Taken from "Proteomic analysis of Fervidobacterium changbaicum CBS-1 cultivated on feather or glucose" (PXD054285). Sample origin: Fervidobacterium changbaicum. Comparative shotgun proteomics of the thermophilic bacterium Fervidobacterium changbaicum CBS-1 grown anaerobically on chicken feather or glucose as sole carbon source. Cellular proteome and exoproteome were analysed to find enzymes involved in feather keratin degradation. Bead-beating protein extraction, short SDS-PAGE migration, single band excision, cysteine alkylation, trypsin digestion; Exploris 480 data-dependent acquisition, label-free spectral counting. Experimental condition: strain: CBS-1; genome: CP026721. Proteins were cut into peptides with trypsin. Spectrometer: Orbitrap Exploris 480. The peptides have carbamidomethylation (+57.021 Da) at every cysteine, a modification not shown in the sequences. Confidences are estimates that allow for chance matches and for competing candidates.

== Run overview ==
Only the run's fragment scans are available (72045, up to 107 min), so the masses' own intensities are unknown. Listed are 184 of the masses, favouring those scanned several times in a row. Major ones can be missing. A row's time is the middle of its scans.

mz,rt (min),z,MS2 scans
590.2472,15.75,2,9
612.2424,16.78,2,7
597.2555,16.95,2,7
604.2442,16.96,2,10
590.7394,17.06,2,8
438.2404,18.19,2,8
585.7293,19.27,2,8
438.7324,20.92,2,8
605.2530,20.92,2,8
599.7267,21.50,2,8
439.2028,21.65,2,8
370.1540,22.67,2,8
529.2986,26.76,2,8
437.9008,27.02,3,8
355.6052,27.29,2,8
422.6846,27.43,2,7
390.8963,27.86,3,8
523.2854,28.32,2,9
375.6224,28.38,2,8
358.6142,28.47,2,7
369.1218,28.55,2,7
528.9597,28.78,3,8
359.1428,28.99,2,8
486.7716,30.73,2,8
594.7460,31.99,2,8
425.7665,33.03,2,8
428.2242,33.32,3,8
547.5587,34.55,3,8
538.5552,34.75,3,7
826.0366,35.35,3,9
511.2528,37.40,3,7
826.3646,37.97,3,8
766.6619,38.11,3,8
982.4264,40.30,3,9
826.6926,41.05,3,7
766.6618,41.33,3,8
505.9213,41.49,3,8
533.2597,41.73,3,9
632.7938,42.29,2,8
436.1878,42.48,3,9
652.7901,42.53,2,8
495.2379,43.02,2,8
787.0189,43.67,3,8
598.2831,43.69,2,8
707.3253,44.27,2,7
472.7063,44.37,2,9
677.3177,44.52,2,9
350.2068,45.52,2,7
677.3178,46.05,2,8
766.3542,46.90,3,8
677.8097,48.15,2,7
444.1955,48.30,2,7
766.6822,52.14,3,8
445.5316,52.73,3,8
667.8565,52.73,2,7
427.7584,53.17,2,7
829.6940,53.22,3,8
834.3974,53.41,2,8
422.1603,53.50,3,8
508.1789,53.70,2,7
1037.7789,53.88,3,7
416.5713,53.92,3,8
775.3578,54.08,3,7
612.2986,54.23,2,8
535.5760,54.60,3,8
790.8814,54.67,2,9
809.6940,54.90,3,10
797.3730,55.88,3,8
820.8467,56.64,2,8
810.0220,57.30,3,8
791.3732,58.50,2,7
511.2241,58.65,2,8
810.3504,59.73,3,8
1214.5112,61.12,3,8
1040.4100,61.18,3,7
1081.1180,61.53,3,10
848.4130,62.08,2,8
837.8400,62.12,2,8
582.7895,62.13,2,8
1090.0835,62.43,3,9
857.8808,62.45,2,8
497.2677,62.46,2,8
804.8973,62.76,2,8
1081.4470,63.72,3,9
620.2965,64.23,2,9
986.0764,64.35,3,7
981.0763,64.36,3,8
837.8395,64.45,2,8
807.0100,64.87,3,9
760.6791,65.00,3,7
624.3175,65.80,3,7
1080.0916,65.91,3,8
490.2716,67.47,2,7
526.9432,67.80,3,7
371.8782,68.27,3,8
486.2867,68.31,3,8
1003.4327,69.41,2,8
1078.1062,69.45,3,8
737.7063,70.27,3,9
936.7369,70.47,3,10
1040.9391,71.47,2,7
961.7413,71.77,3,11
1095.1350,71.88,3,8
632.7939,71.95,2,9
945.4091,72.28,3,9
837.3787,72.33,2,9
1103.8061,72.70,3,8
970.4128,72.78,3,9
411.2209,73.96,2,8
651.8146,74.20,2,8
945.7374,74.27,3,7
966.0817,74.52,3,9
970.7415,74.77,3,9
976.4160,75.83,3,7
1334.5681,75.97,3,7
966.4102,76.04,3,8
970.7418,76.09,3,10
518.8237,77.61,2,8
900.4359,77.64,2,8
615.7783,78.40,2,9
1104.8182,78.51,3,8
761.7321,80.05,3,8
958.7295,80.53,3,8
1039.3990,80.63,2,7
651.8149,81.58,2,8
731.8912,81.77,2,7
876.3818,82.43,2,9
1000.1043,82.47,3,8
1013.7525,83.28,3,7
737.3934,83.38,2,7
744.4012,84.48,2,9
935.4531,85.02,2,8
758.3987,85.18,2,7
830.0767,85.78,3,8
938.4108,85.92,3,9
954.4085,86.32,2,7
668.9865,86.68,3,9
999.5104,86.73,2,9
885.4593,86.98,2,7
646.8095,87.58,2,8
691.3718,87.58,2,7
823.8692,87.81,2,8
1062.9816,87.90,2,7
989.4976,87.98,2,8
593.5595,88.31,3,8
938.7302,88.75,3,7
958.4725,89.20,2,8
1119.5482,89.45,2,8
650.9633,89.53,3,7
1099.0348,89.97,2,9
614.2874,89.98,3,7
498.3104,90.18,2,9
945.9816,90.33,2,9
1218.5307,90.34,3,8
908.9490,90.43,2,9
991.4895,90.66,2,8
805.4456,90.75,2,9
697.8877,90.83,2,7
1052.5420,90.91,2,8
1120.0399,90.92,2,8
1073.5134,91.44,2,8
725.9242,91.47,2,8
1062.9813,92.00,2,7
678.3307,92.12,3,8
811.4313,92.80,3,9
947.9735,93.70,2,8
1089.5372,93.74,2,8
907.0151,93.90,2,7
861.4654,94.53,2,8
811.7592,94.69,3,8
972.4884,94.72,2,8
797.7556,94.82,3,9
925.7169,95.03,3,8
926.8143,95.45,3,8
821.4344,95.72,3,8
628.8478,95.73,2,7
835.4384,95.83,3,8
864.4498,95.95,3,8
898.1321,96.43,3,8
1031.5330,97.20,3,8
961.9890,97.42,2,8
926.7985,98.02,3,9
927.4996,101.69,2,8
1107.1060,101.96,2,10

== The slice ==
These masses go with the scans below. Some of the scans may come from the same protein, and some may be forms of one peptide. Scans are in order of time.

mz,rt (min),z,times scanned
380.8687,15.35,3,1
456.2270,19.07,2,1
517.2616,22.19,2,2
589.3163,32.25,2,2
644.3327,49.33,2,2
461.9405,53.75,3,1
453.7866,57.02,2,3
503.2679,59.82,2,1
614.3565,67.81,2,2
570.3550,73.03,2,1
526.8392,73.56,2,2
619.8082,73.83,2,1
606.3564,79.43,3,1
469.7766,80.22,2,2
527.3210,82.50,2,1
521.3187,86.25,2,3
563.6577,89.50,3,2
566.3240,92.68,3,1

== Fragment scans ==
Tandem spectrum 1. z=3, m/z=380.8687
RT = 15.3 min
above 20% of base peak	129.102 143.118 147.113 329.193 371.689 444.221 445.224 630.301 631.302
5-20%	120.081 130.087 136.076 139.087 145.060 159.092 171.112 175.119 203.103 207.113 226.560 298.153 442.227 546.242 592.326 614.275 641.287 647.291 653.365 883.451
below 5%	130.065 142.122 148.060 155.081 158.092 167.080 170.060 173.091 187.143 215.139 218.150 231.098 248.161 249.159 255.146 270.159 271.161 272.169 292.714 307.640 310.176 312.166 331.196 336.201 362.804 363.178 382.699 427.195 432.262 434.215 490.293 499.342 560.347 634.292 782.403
Identified fragments: y1 147.113, y2 248.161, y4 490.293, y5 653.365, y6 782.403, y7 883.451, y7++ 442.227, b2 145.060, y1-H2O 129.102, y1-NH3 130.087, y6-H2O++ 382.699, imm. Y 136.076
Candidate peptides:
* SGITEYNKTK, probability 0.90
Protein: S41 family peptidase (CBS1_07270, A0ABX5QTT9)

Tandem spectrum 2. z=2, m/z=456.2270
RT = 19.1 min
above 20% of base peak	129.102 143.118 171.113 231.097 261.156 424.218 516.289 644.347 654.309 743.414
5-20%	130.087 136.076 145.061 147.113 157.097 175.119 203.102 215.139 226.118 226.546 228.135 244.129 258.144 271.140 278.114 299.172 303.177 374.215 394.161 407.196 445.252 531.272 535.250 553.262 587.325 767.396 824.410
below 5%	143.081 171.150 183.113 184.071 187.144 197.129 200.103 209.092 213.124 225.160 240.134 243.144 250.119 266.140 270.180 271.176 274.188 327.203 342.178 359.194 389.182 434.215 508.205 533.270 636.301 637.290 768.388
Relative to scan 1, this peptide measures about 229.14 Da lighter. Recurring here: scan 1's b2 and y1. Moved by the same mass: scan 1's y4 to 261.156 (y2 here), y5 to 424.218 (y3 here), y6 to 553.262 (y4 here), y7 to 654.309 (y5 here).
Identified fragments: y1 147.113, y2 261.156, y3 424.218, y4 553.262, y5 654.309, y6 767.396, y7 824.410, b2 145.061, b3 258.144, b4 359.194, y1-H2O 129.102, y1-NH3 130.087, y2-H2O 243.144, y2-NH3 244.129, y3-NH3 407.196, y4-H2O 535.250, y5-H2O 636.301, b3-H2O 240.134, TEY internal 394.161, TEYN internal 508.205, imm. Y 136.076
Candidate peptides:
* SGITEYNK, probability 0.99
Protein: S41 family peptidase (CBS1_07270, A0ABX5QTT9)

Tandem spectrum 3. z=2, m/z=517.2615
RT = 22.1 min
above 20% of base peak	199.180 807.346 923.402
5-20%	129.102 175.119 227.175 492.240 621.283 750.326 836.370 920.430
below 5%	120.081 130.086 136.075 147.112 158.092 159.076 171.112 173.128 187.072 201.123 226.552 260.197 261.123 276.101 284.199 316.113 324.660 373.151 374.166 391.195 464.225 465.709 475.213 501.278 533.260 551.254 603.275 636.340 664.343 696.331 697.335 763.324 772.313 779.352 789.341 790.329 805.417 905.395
Identified fragments: y1 175.119, y3 391.195, y4 492.240, y5 621.283, y6 750.326, y7 807.346, y8 920.430, b2 227.175, b3 284.199, y1-NH3 158.092, y3-NH3 374.166, y4-NH3 475.213, y5-H2O 603.275, y7-H2O 789.341, a2 199.180, GE-CO internal 159.076, IG internal 171.112, GE internal 187.072, GEE internal 316.113
Candidate peptides:
* LIGEETSER, probability 0.99
Protein: Iron ABC transporter permease (CBS1_02060, A0ABX5QUQ8)

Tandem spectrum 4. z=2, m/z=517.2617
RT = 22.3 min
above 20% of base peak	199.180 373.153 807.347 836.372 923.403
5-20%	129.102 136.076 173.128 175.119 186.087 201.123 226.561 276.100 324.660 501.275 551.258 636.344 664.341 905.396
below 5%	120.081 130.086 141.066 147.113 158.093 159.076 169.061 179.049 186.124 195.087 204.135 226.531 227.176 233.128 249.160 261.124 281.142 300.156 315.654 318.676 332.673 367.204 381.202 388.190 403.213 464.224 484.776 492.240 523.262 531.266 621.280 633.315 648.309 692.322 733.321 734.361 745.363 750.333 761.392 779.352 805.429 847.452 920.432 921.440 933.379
Same precursor as scan 3 and at about the same time. Recurring here: that scan's b2, y1, y4, y5, y6, y7 and y8.
Identified fragments: y1 175.119, y4 492.240, y5 621.280, y6 750.333, y7 807.347, y8 920.432, b2 227.176, y1-NH3 158.093, a2 199.180, y8 iso1 921.440
Candidate peptides:
* LIGEETSER, probability 0.99
Protein: Iron ABC transporter permease (CBS1_02060, A0ABX5QUQ8)

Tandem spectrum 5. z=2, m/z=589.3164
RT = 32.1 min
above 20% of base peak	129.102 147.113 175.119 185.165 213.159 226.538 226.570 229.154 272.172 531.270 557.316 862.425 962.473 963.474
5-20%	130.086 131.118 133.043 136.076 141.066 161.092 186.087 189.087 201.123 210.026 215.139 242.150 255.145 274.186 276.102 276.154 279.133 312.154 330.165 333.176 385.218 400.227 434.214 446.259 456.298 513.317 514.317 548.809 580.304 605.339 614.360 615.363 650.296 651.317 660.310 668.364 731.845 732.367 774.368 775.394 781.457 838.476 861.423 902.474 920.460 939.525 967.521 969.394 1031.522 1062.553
Identified fragments: y1 147.113, y2 276.154, y3 333.176, y4 446.259, b3 385.218, b6 732.367, b8 902.474, b9 1031.522, y1-H2O 129.102, y1-NH3 130.086, y7-H2O 775.394, b7-CH4SO 781.457, b8-CH4SO 838.476, b9-CH4SO 967.521, precursor-CH4SO++ 557.316, precursor-H2O++ 580.304
Candidate peptides:
* RLDVM(ox)TLGEK, probability 0.90
Protein: Iron ABC transporter permease (CBS1_02060, A0ABX5QUQ8)

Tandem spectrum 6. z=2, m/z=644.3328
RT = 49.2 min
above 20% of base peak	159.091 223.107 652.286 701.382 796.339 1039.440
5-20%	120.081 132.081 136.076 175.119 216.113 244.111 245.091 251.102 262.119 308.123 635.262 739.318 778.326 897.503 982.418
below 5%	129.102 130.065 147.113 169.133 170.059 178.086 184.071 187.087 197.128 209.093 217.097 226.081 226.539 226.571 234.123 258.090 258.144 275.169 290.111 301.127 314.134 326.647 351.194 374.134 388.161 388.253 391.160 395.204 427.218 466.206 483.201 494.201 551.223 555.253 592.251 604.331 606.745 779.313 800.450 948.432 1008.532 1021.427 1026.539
Identified fragments: y1 147.113, y2 275.169, y3 388.253, y5 604.331, y6 701.382, y6++ 351.194, y7 800.450, y8 897.503, y9 1026.539, b2 262.119, b3 391.160, y1-H2O 129.102, y2-NH3 258.144, y9-H2O 1008.532, b2-H2O 244.111, b2-NH3 245.091, b3-NH3 374.134, a2 234.123, imm. F 120.081
Candidate peptides:
* FNEPVPSELQK, probability 0.99
Protein: S41 family peptidase (CBS1_07270, A0ABX5QTT9)

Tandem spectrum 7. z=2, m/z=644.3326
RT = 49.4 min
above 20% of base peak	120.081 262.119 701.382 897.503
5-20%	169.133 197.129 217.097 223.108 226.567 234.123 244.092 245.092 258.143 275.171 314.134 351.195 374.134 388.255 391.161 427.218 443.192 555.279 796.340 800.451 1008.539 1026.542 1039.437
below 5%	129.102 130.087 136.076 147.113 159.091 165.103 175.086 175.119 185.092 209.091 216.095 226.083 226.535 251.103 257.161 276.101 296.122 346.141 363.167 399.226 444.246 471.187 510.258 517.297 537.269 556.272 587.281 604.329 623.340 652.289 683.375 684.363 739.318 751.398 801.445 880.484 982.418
The same precursor as scan 6 and at about the same time. Recurring here: that scan's y2, y3, y5, y6, y6++, y7, y8 and y9.
Identified fragments: y1 147.113, y2 275.171, y3 388.255, y4 517.297, y5 604.329, y6 701.382, y6++ 351.195, y7 800.451, y8 897.503, y9 1026.542, b2 262.119, b3 391.161, b5 587.281, y1-H2O 129.102, y1-NH3 130.087, y2-H2O 257.161, y2-NH3 258.143, y6-H2O 683.375, y8-NH3 880.484, y9-H2O 1008.539, b2-NH3 245.092, b3-NH3 374.134, b4-NH3 471.187, a2 234.123, a3 363.167, PV-CO internal 169.133, PS internal 185.092, PV internal 197.129, NE-H2O internal 226.083, NE internal 244.092, PSE-H2O internal 296.122, PSE internal 314.134, PSEL internal 427.218, PVPSE internal 510.258, PSELQ internal 555.279, PVPSEL internal 623.340, imm. F 120.081
Candidate peptides:
* FNEPVPSELQK, probability 0.99
Protein: S41 family peptidase (CBS1_07270, A0ABX5QTT9)

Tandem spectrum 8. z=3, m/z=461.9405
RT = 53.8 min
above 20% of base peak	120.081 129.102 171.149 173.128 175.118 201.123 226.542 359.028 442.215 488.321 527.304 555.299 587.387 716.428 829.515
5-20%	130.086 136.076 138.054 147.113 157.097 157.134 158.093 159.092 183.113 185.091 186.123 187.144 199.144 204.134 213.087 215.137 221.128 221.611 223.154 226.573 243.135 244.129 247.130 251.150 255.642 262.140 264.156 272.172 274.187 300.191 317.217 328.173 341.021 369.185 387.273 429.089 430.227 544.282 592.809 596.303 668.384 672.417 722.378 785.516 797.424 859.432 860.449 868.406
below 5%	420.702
Identified fragments: y1 175.118, y2 274.187, y3 387.273, y4 488.321, y5 587.387, y6 716.428, y7 829.515, b3 328.173, b4 442.215, b4++ 221.611, b5 555.299, b6 668.384, b7 797.424, y1-NH3 158.093, a5 527.304
Candidate peptides:
* RGNNIIEVTIVR, probability 0.99
Protein: S41 family peptidase (CBS1_07270, A0ABX5QTT9)

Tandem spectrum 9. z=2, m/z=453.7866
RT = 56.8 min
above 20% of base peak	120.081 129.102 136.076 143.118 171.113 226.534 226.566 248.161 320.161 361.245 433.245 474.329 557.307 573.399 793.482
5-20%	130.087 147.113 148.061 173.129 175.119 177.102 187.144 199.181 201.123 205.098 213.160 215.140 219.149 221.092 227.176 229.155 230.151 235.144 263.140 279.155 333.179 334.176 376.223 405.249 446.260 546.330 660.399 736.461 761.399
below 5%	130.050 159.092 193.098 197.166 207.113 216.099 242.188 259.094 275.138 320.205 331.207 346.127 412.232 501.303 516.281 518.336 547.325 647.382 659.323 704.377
Identified fragments: y1 147.113, y2 248.161, y3 361.245, y4 474.329, y5 573.399, y6 736.461, y7 793.482, b2 171.113, b3 334.176, b4 433.245, b5 546.330, y1-H2O 129.102, y1-NH3 130.087, y2-H2O 230.151, y4-NH3++ 229.155, a2 143.118, a4 405.249, a5 518.336, IT-CO internal 187.144, GY-CO internal 193.098, LI-CO internal 199.181, VL internal 213.160, IT internal 215.140, GY internal 221.092, LI internal 227.176, YV-CO internal 235.144, YV internal 263.140, GYV internal 320.161, YVL internal 376.223, imm. Y 136.076
Candidate peptides:
* IGYVLITK, probability 0.99
Protein: S41 family peptidase (CBS1_07270, A0ABX5QTT9)

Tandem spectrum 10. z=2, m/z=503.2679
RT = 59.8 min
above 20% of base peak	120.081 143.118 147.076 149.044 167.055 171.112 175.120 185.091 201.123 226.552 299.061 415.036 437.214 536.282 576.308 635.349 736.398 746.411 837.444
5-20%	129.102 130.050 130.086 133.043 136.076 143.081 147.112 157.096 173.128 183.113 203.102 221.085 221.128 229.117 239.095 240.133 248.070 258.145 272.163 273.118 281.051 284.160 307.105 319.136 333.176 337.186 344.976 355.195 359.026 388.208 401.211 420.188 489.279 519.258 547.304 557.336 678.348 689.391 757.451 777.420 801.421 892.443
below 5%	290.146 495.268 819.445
Identified fragments: y1 147.112, y3 333.176, y5 547.304, y6 678.348, y7 777.420, y8 892.443, b2 229.117, y1-H2O 129.102, y1-NH3 130.086, y2-H2O 258.145, a2 201.123
Candidate peptides:
* LDVMTLGEK, probability 0.90
Protein: Iron ABC transporter permease (CBS1_02060, A0ABX5QUQ8)

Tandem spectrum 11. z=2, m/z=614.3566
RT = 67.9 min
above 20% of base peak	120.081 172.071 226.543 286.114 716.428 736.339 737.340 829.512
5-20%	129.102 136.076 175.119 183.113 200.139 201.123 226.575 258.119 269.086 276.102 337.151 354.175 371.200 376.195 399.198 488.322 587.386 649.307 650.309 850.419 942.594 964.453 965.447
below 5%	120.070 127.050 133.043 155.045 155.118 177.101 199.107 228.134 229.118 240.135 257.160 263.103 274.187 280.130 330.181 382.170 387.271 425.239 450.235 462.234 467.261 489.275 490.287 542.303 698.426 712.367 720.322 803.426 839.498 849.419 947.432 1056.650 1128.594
Relative to scan 8, this peptide measures about 156.10 Da lighter. Recurring here: that scan's y1, y2, y3, y4, y5, y6 and y7. Moved by the same mass: that scan's b3 to 172.071 (b2 here), b4 to 286.114 (b3 here), b5 to 399.198 (b4 here).
Identified fragments: y1 175.119, y2 274.187, y3 387.271, y4 488.322, y5 587.386, y6 716.428, y7 829.512, y8 942.594, b2 172.071, b3 286.114, b4 399.198, y2-NH3 257.160, b2-NH3 155.045, b3-NH3 269.086, b4-NH3 382.170, a3 258.119, a4 371.200, VT-H2O internal 183.113, NI-CO internal 200.139, VT internal 201.123, NI internal 228.134, EV internal 229.118
Candidate peptides:
* GNNIIEVTIVR, probability 0.99
Protein: S41 family peptidase (CBS1_07270, A0ABX5QTT9)

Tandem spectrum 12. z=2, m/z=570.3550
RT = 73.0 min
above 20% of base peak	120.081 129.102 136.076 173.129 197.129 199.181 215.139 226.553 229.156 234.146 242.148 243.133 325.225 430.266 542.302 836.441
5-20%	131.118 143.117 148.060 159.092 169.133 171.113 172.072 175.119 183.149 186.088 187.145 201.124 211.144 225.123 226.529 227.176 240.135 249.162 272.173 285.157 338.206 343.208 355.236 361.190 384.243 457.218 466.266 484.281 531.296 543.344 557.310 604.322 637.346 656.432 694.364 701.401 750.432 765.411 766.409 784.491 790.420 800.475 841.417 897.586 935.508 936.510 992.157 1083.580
Identified fragments: y2 234.146, y4 430.266, y5 543.344, y5++ 272.173, y6 656.432, y7 784.491, y8 897.586, b2 243.133, b4 484.281, y7-NH3++ 384.243, b2-H2O 225.123, b3-H2O 338.206, b4-H2O 466.266, a2 215.139, PVK internal 325.225, IIQ internal 355.236
Candidate peptides:
* EIIQIIPVKS, probability 0.99
Protein: S41 family peptidase (CBS1_07270, A0ABX5QTT9)

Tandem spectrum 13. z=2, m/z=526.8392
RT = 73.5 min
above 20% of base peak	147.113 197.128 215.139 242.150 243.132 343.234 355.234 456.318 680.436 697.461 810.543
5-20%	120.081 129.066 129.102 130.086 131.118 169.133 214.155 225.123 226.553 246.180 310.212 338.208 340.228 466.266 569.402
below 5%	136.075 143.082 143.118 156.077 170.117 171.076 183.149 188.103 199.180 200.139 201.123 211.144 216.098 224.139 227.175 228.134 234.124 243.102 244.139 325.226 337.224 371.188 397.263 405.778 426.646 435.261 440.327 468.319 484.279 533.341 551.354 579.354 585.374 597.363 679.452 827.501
Compared with scan 12, this peptide measures about 87.03 Da lighter. The peaks in common include that scan's b2 and b4. Shifted by that mass: scan 12's y2 to 147.113 (y1 here), y4 to 343.234 (y3 here), y5 to 456.318 (y4 here), y6 to 569.402 (y5 here), y7 to 697.461 (y6 here).
Identified fragments: y1 147.113, y2 246.180, y3 343.234, y4 456.318, y5 569.402, y6 697.461, y7 810.543, y7++ 405.778, b2 243.132, b4 484.279, b5 597.363, y1-H2O 129.102, y1-NH3 130.086, y3-H2O 325.226, y6-NH3 680.436, y7-NH3++ 397.263, b2-H2O 225.123, b3-H2O 338.208, b4-H2O 466.266, b5-H2O 579.354, a2 215.139, PV-CO internal 169.133, IP-CO internal 183.149, PV internal 197.128, II-CO internal 199.180, IP internal 211.144, IQ-CO internal 214.155, II internal 227.175, IQ internal 242.150, IPV internal 310.212, IIQ internal 355.234, IIQI internal 468.319
Candidate peptides:
* EIIQIIPVK, probability 0.99
Protein: S41 family peptidase (CBS1_07270, A0ABX5QTT9)

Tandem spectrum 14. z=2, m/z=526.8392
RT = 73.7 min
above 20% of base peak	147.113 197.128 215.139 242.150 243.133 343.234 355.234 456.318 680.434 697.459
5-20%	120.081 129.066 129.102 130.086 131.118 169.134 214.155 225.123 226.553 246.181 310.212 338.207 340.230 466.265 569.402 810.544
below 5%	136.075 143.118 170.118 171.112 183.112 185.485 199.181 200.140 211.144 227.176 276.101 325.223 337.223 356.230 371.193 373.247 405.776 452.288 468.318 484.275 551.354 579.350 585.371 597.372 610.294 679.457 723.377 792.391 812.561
The same precursor as scan 13 and at about the same time. Shared peaks include scan 13's y1, y2, y3, y4, y5, y6, y7 and y7++.
Identified fragments: y1 147.113, y2 246.181, y3 343.234, y4 456.318, y5 569.402, y6 697.459, y7 810.544, y7++ 405.776, b2 243.133, b4 484.275, y1-H2O 129.102, y1-NH3 130.086, y3-H2O 325.223, y6-NH3 680.434, b2-H2O 225.123, b3-H2O 338.207, b4-H2O 466.265, b5-H2O 579.350, a2 215.139, PV-CO internal 169.134, PV internal 197.128, II-CO internal 199.181, IP internal 211.144, IQ-CO internal 214.155, II internal 227.176, IQ internal 242.150, IPV internal 310.212, IIQ internal 355.234, QIIP internal 452.288, IIQI internal 468.318
Candidate peptides:
* EIIQIIPVK, probability 0.99
Protein: S41 family peptidase (CBS1_07270, A0ABX5QTT9)

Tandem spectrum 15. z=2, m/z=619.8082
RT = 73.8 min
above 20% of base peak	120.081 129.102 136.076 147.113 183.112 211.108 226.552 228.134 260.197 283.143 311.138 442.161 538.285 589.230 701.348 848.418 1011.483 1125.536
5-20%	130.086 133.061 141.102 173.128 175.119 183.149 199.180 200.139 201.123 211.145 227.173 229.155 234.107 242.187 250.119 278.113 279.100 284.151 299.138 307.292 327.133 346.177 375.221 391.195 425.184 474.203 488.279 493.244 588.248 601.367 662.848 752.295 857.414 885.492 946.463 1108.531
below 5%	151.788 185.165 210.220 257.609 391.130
Identified fragments: y1 147.113, y2 260.197, y3 375.221, y4 538.285, y5 701.348, y6 848.418, y7 1011.483, y8 1125.536, b2 228.134, b3 391.195, y1-H2O 129.102, y1-NH3 130.086, y2-H2O 242.187, b2-NH3 211.108, a2 200.139, NY-CO internal 250.119, NY internal 278.113, YD internal 279.100, YF-CO internal 283.143, YY-CO internal 299.138, YF internal 311.138, YY internal 327.133, NYF internal 425.184, YYD internal 442.161, YFY internal 474.203, NYFY internal 588.248, FYYD internal 589.230, imm. F 120.081, imm. Y 136.076
Candidate peptides:
* INYFYYDIK, probability 0.99
Protein: S41 family peptidase (CBS1_07270, A0ABX5QTT9)

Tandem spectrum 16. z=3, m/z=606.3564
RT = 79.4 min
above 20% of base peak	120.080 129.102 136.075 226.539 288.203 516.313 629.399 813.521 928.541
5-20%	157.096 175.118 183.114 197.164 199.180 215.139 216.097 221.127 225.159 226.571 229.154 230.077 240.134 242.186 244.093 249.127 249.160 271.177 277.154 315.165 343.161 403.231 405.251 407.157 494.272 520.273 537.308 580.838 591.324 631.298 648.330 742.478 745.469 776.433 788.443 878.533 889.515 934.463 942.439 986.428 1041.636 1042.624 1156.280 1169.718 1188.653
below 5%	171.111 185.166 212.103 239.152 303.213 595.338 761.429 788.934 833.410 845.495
Identified fragments: y1 175.118, y2 288.203, y3 403.231, y4 516.313, y5 629.399, y6 742.478, y7 813.521, y8 928.541, y9 1041.636, y10 1169.718, y13++ 788.443, b2 242.186, b3 405.251, b4 520.273, b5 648.330, b6 776.433, b7 889.515, b10 1188.653, y2-NH3 271.177, b2-NH3 225.159, b5-NH3 631.298, DQ-CO internal 216.097, DQ internal 244.093, LY-CO internal 249.160, LY internal 277.154, YDQ internal 407.157, imm. Y 136.075
Candidate peptides:
* KLYDQKIDALILDLR, probability 0.99
Protein: S41 family peptidase (CBS1_07270, A0ABX5QTT9)

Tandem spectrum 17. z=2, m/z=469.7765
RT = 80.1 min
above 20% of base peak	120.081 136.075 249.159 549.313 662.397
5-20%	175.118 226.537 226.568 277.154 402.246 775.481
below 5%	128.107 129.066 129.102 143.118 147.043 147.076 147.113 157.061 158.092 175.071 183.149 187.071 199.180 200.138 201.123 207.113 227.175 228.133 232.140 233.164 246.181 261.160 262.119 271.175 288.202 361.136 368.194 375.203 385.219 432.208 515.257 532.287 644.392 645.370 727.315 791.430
Identified fragments: y1 175.118, y2 288.202, y3 402.246, y4 549.313, y5 662.397, y6 775.481, b2 277.154, y1-NH3 158.092, y2-NH3 271.175, y3-NH3 385.219, y4-NH3 532.287, y5-NH3 645.370, a2 249.159, LI-CO internal 199.180, NL-CO internal 200.138, LI internal 227.175, NL internal 228.133, IF-CO internal 233.164, IF internal 261.160, FN internal 262.119, IFN internal 375.203, imm. F 120.081, imm. Y 136.075
Candidate peptides:
* YLIFNLR, probability 0.99
Protein: Iron ABC transporter permease (CBS1_02060, A0ABX5QUQ8)

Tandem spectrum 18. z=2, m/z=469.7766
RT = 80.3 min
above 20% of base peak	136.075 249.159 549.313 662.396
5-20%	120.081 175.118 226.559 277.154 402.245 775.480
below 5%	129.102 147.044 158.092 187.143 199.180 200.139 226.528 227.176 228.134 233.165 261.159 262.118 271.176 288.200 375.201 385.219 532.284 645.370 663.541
Same precursor as scan 17 and at about the same time. The peaks in common include scan 17's b2, y1, y2, y3, y4, y5 and y6.
Identified fragments: y1 175.118, y2 288.200, y3 402.245, y4 549.313, y5 662.396, y6 775.480, b2 277.154, y1-NH3 158.092, y2-NH3 271.176, y3-NH3 385.219, y4-NH3 532.284, y5-NH3 645.370, a2 249.159, LI-CO internal 199.180, NL-CO internal 200.139, LI internal 227.176, NL internal 228.134, IF-CO internal 233.165, IF internal 261.159, FN internal 262.118, IFN internal 375.201, imm. F 120.081, imm. Y 136.075
Candidate peptides:
* YLIFNLR, probability 0.99
Protein: Iron ABC transporter permease (CBS1_02060, A0ABX5QUQ8)

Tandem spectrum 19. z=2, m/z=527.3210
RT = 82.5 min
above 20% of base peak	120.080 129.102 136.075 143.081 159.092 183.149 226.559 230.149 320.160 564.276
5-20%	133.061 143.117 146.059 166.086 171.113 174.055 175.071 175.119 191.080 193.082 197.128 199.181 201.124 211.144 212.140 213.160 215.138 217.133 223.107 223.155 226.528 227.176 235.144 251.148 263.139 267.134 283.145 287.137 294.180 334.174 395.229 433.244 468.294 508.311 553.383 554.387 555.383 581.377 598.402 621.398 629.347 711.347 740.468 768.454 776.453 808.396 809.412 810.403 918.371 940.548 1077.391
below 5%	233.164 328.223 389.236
Against scan 9, the neutral mass is about 147.07 Da heavier. The peaks in common include that scan's b2, b3 and b4. Shifted by that mass: scan 9's y1 to 294.180 (y2 here), y2 to 395.229 (y3 here), y3 to 508.311 (y4 here), y4 to 621.398 (y5 here), y7 to 940.548 (y8 here).
Identified fragments: y1 166.086, y2 294.180, y3 395.229, y4 508.311, y5 621.398, y8 940.548, b2 171.113, b3 334.174, b4 433.244, a2 143.117, GYV internal 320.160, LIT internal 328.223, imm. F 120.080, imm. Y 136.075
Candidate peptides:
* IGYVLITKF, probability 0.99
Protein: S41 family peptidase (CBS1_07270, A0ABX5QTT9)

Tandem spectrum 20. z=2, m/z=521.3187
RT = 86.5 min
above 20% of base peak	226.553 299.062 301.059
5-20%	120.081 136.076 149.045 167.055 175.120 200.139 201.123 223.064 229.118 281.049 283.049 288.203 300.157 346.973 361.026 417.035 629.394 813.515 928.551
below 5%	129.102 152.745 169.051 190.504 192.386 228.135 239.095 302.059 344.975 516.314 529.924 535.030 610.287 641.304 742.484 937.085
Relative to scan 16, this peptide measures about 775.42 Da lighter. Recurring here: that scan's y1, y2, y4, y5, y6, y7 and y8.
Identified fragments: y1 175.120, y2 288.203, y4 516.314, y5 629.394, y6 742.484, y7 813.515, y8 928.551, b2 229.118, b3 300.157, a2 201.123
Candidate peptides:
* IDALILDLR, probability 0.99
Protein: S41 family peptidase (CBS1_07270, A0ABX5QTT9)

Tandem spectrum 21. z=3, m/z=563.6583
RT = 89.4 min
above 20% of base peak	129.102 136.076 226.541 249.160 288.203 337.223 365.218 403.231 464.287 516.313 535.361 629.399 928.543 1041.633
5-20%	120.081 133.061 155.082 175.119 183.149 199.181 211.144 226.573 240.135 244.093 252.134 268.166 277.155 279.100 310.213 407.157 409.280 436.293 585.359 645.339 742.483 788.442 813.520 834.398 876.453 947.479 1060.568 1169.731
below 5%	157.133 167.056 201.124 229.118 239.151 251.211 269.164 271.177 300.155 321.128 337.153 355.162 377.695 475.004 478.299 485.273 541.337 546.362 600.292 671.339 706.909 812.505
Compared with scan 16, the neutral mass is about 128.09 Da lighter. Recurring here: that scan's y4, y5, y6, y7, y8, y9, y10 and y13++. Moved by the same mass: that scan's b3 to 277.155 (b2 here), b10 to 1060.568 (b9 here).
Identified fragments: y1 175.119, y2 288.203, y3 403.231, y4 516.313, y5 629.399, y6 742.483, y7 813.520, y8 928.543, y9 1041.633, y10 1169.731, y12++ 706.909, y13++ 788.442, b2 277.155, b7 876.453, b8 947.479, b9 1060.568, y2-NH3 271.177, a2 249.160, ID-CO internal 201.124, ID internal 229.118, DQ internal 244.093, YD internal 279.100, IDA internal 300.155, YDQ internal 407.157, DQKI internal 485.273, imm. Y 136.076
Candidate peptides:
* LYDQKIDALILDLR, probability 0.99
Protein: S41 family peptidase (CBS1_07270, A0ABX5QTT9)

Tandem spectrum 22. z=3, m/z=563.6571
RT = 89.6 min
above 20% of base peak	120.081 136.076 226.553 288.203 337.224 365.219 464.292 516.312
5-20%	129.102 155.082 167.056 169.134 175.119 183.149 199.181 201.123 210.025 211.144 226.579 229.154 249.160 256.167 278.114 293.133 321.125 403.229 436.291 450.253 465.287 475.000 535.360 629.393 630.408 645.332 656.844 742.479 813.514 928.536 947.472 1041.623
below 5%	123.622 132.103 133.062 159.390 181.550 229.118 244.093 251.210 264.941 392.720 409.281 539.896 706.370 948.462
Same precursor as scan 21 and at about the same time. Recurring here: scan 21's y2, y3, y4, y5, y6, y7, y8 and y9.
Identified fragments: y1 175.119, y2 288.203, y3 403.229, y4 516.312, y5 629.393, y6 742.479, y7 813.514, y8 928.536, y9 1041.623, b8 947.472, a2 249.160, imm. Y 136.076
Candidate peptides:
* LYDQKIDALILDLR, probability 0.99
Protein: S41 family peptidase (CBS1_07270, A0ABX5QTT9)

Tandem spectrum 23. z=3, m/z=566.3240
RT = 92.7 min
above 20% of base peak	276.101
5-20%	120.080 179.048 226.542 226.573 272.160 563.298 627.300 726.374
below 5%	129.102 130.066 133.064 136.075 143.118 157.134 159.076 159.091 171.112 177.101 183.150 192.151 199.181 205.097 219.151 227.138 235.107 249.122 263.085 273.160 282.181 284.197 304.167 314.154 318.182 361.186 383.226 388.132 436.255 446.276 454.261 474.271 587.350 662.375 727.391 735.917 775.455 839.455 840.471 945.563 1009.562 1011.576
Identified fragments: y5 627.300, y5++ 314.154, y6 726.374, y7 839.455, y9 1009.562, b2 159.076, b3 272.160, y6-CH4SO 662.375, y7-CH4SO 775.455, y9-CH4SO 945.563, imm. F 120.080
Candidate peptides:
* TGIIGFVGLIVPHM(ox)AR, probability 0.90
Protein: Iron ABC transporter permease (CBS1_02060, A0ABX5QUQ8)

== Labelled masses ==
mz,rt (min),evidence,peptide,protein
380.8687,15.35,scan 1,SGITEYNKTK,S41 family peptidase (A0ABX5QTT9)
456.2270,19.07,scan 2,SGITEYNK,S41 family peptidase (A0ABX5QTT9)
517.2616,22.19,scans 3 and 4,LIGEETSER,Iron ABC transporter permease (A0ABX5QUQ8)
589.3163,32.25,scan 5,RLDVM(ox)TLGEK,Iron ABC transporter permease (A0ABX5QUQ8)
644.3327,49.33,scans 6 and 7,FNEPVPSELQK,S41 family peptidase (A0ABX5QTT9)
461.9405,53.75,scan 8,RGNNIIEVTIVR,S41 family peptidase (A0ABX5QTT9)
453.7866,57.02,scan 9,IGYVLITK,S41 family peptidase (A0ABX5QTT9)
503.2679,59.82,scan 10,LDVMTLGEK,Iron ABC transporter permease (A0ABX5QUQ8)
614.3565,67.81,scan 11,GNNIIEVTIVR,S41 family peptidase (A0ABX5QTT9)
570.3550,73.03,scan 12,EIIQIIPVKS,S41 family peptidase (A0ABX5QTT9)
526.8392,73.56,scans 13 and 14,EIIQIIPVK,S41 family peptidase (A0ABX5QTT9)
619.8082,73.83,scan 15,INYFYYDIK,S41 family peptidase (A0ABX5QTT9)
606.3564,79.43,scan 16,KLYDQKIDALILDLR,S41 family peptidase (A0ABX5QTT9)
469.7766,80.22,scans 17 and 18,YLIFNLR,Iron ABC transporter permease (A0ABX5QUQ8)
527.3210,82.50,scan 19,IGYVLITKF,S41 family peptidase (A0ABX5QTT9)
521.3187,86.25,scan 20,IDALILDLR,S41 family peptidase (A0ABX5QTT9)
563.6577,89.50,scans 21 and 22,LYDQKIDALILDLR,S41 family peptidase (A0ABX5QTT9)
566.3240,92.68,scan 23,TGIIGFVGLIVPHM(ox)AR,Iron ABC transporter permease (A0ABX5QUQ8)

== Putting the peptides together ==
- Scans 1, 2, 6, 7, 8, 9, 11, 12, 13, 14, 15, 16, 19, 20, 21 and 22: 13 peptides of S41 family peptidase (CBS1_07270, A0ABX5QTT9). These scans cover residues 47-55, 170-219 and 223-237 of its 411 residues.
- Scans 3, 4, 5, 10, 17, 18 and 23: 5 peptides of Iron ABC transporter permease (CBS1_02060, A0ABX5QUQ8). These scans cover residues 40-55, 211-220 and 251-266 of its 330 residues.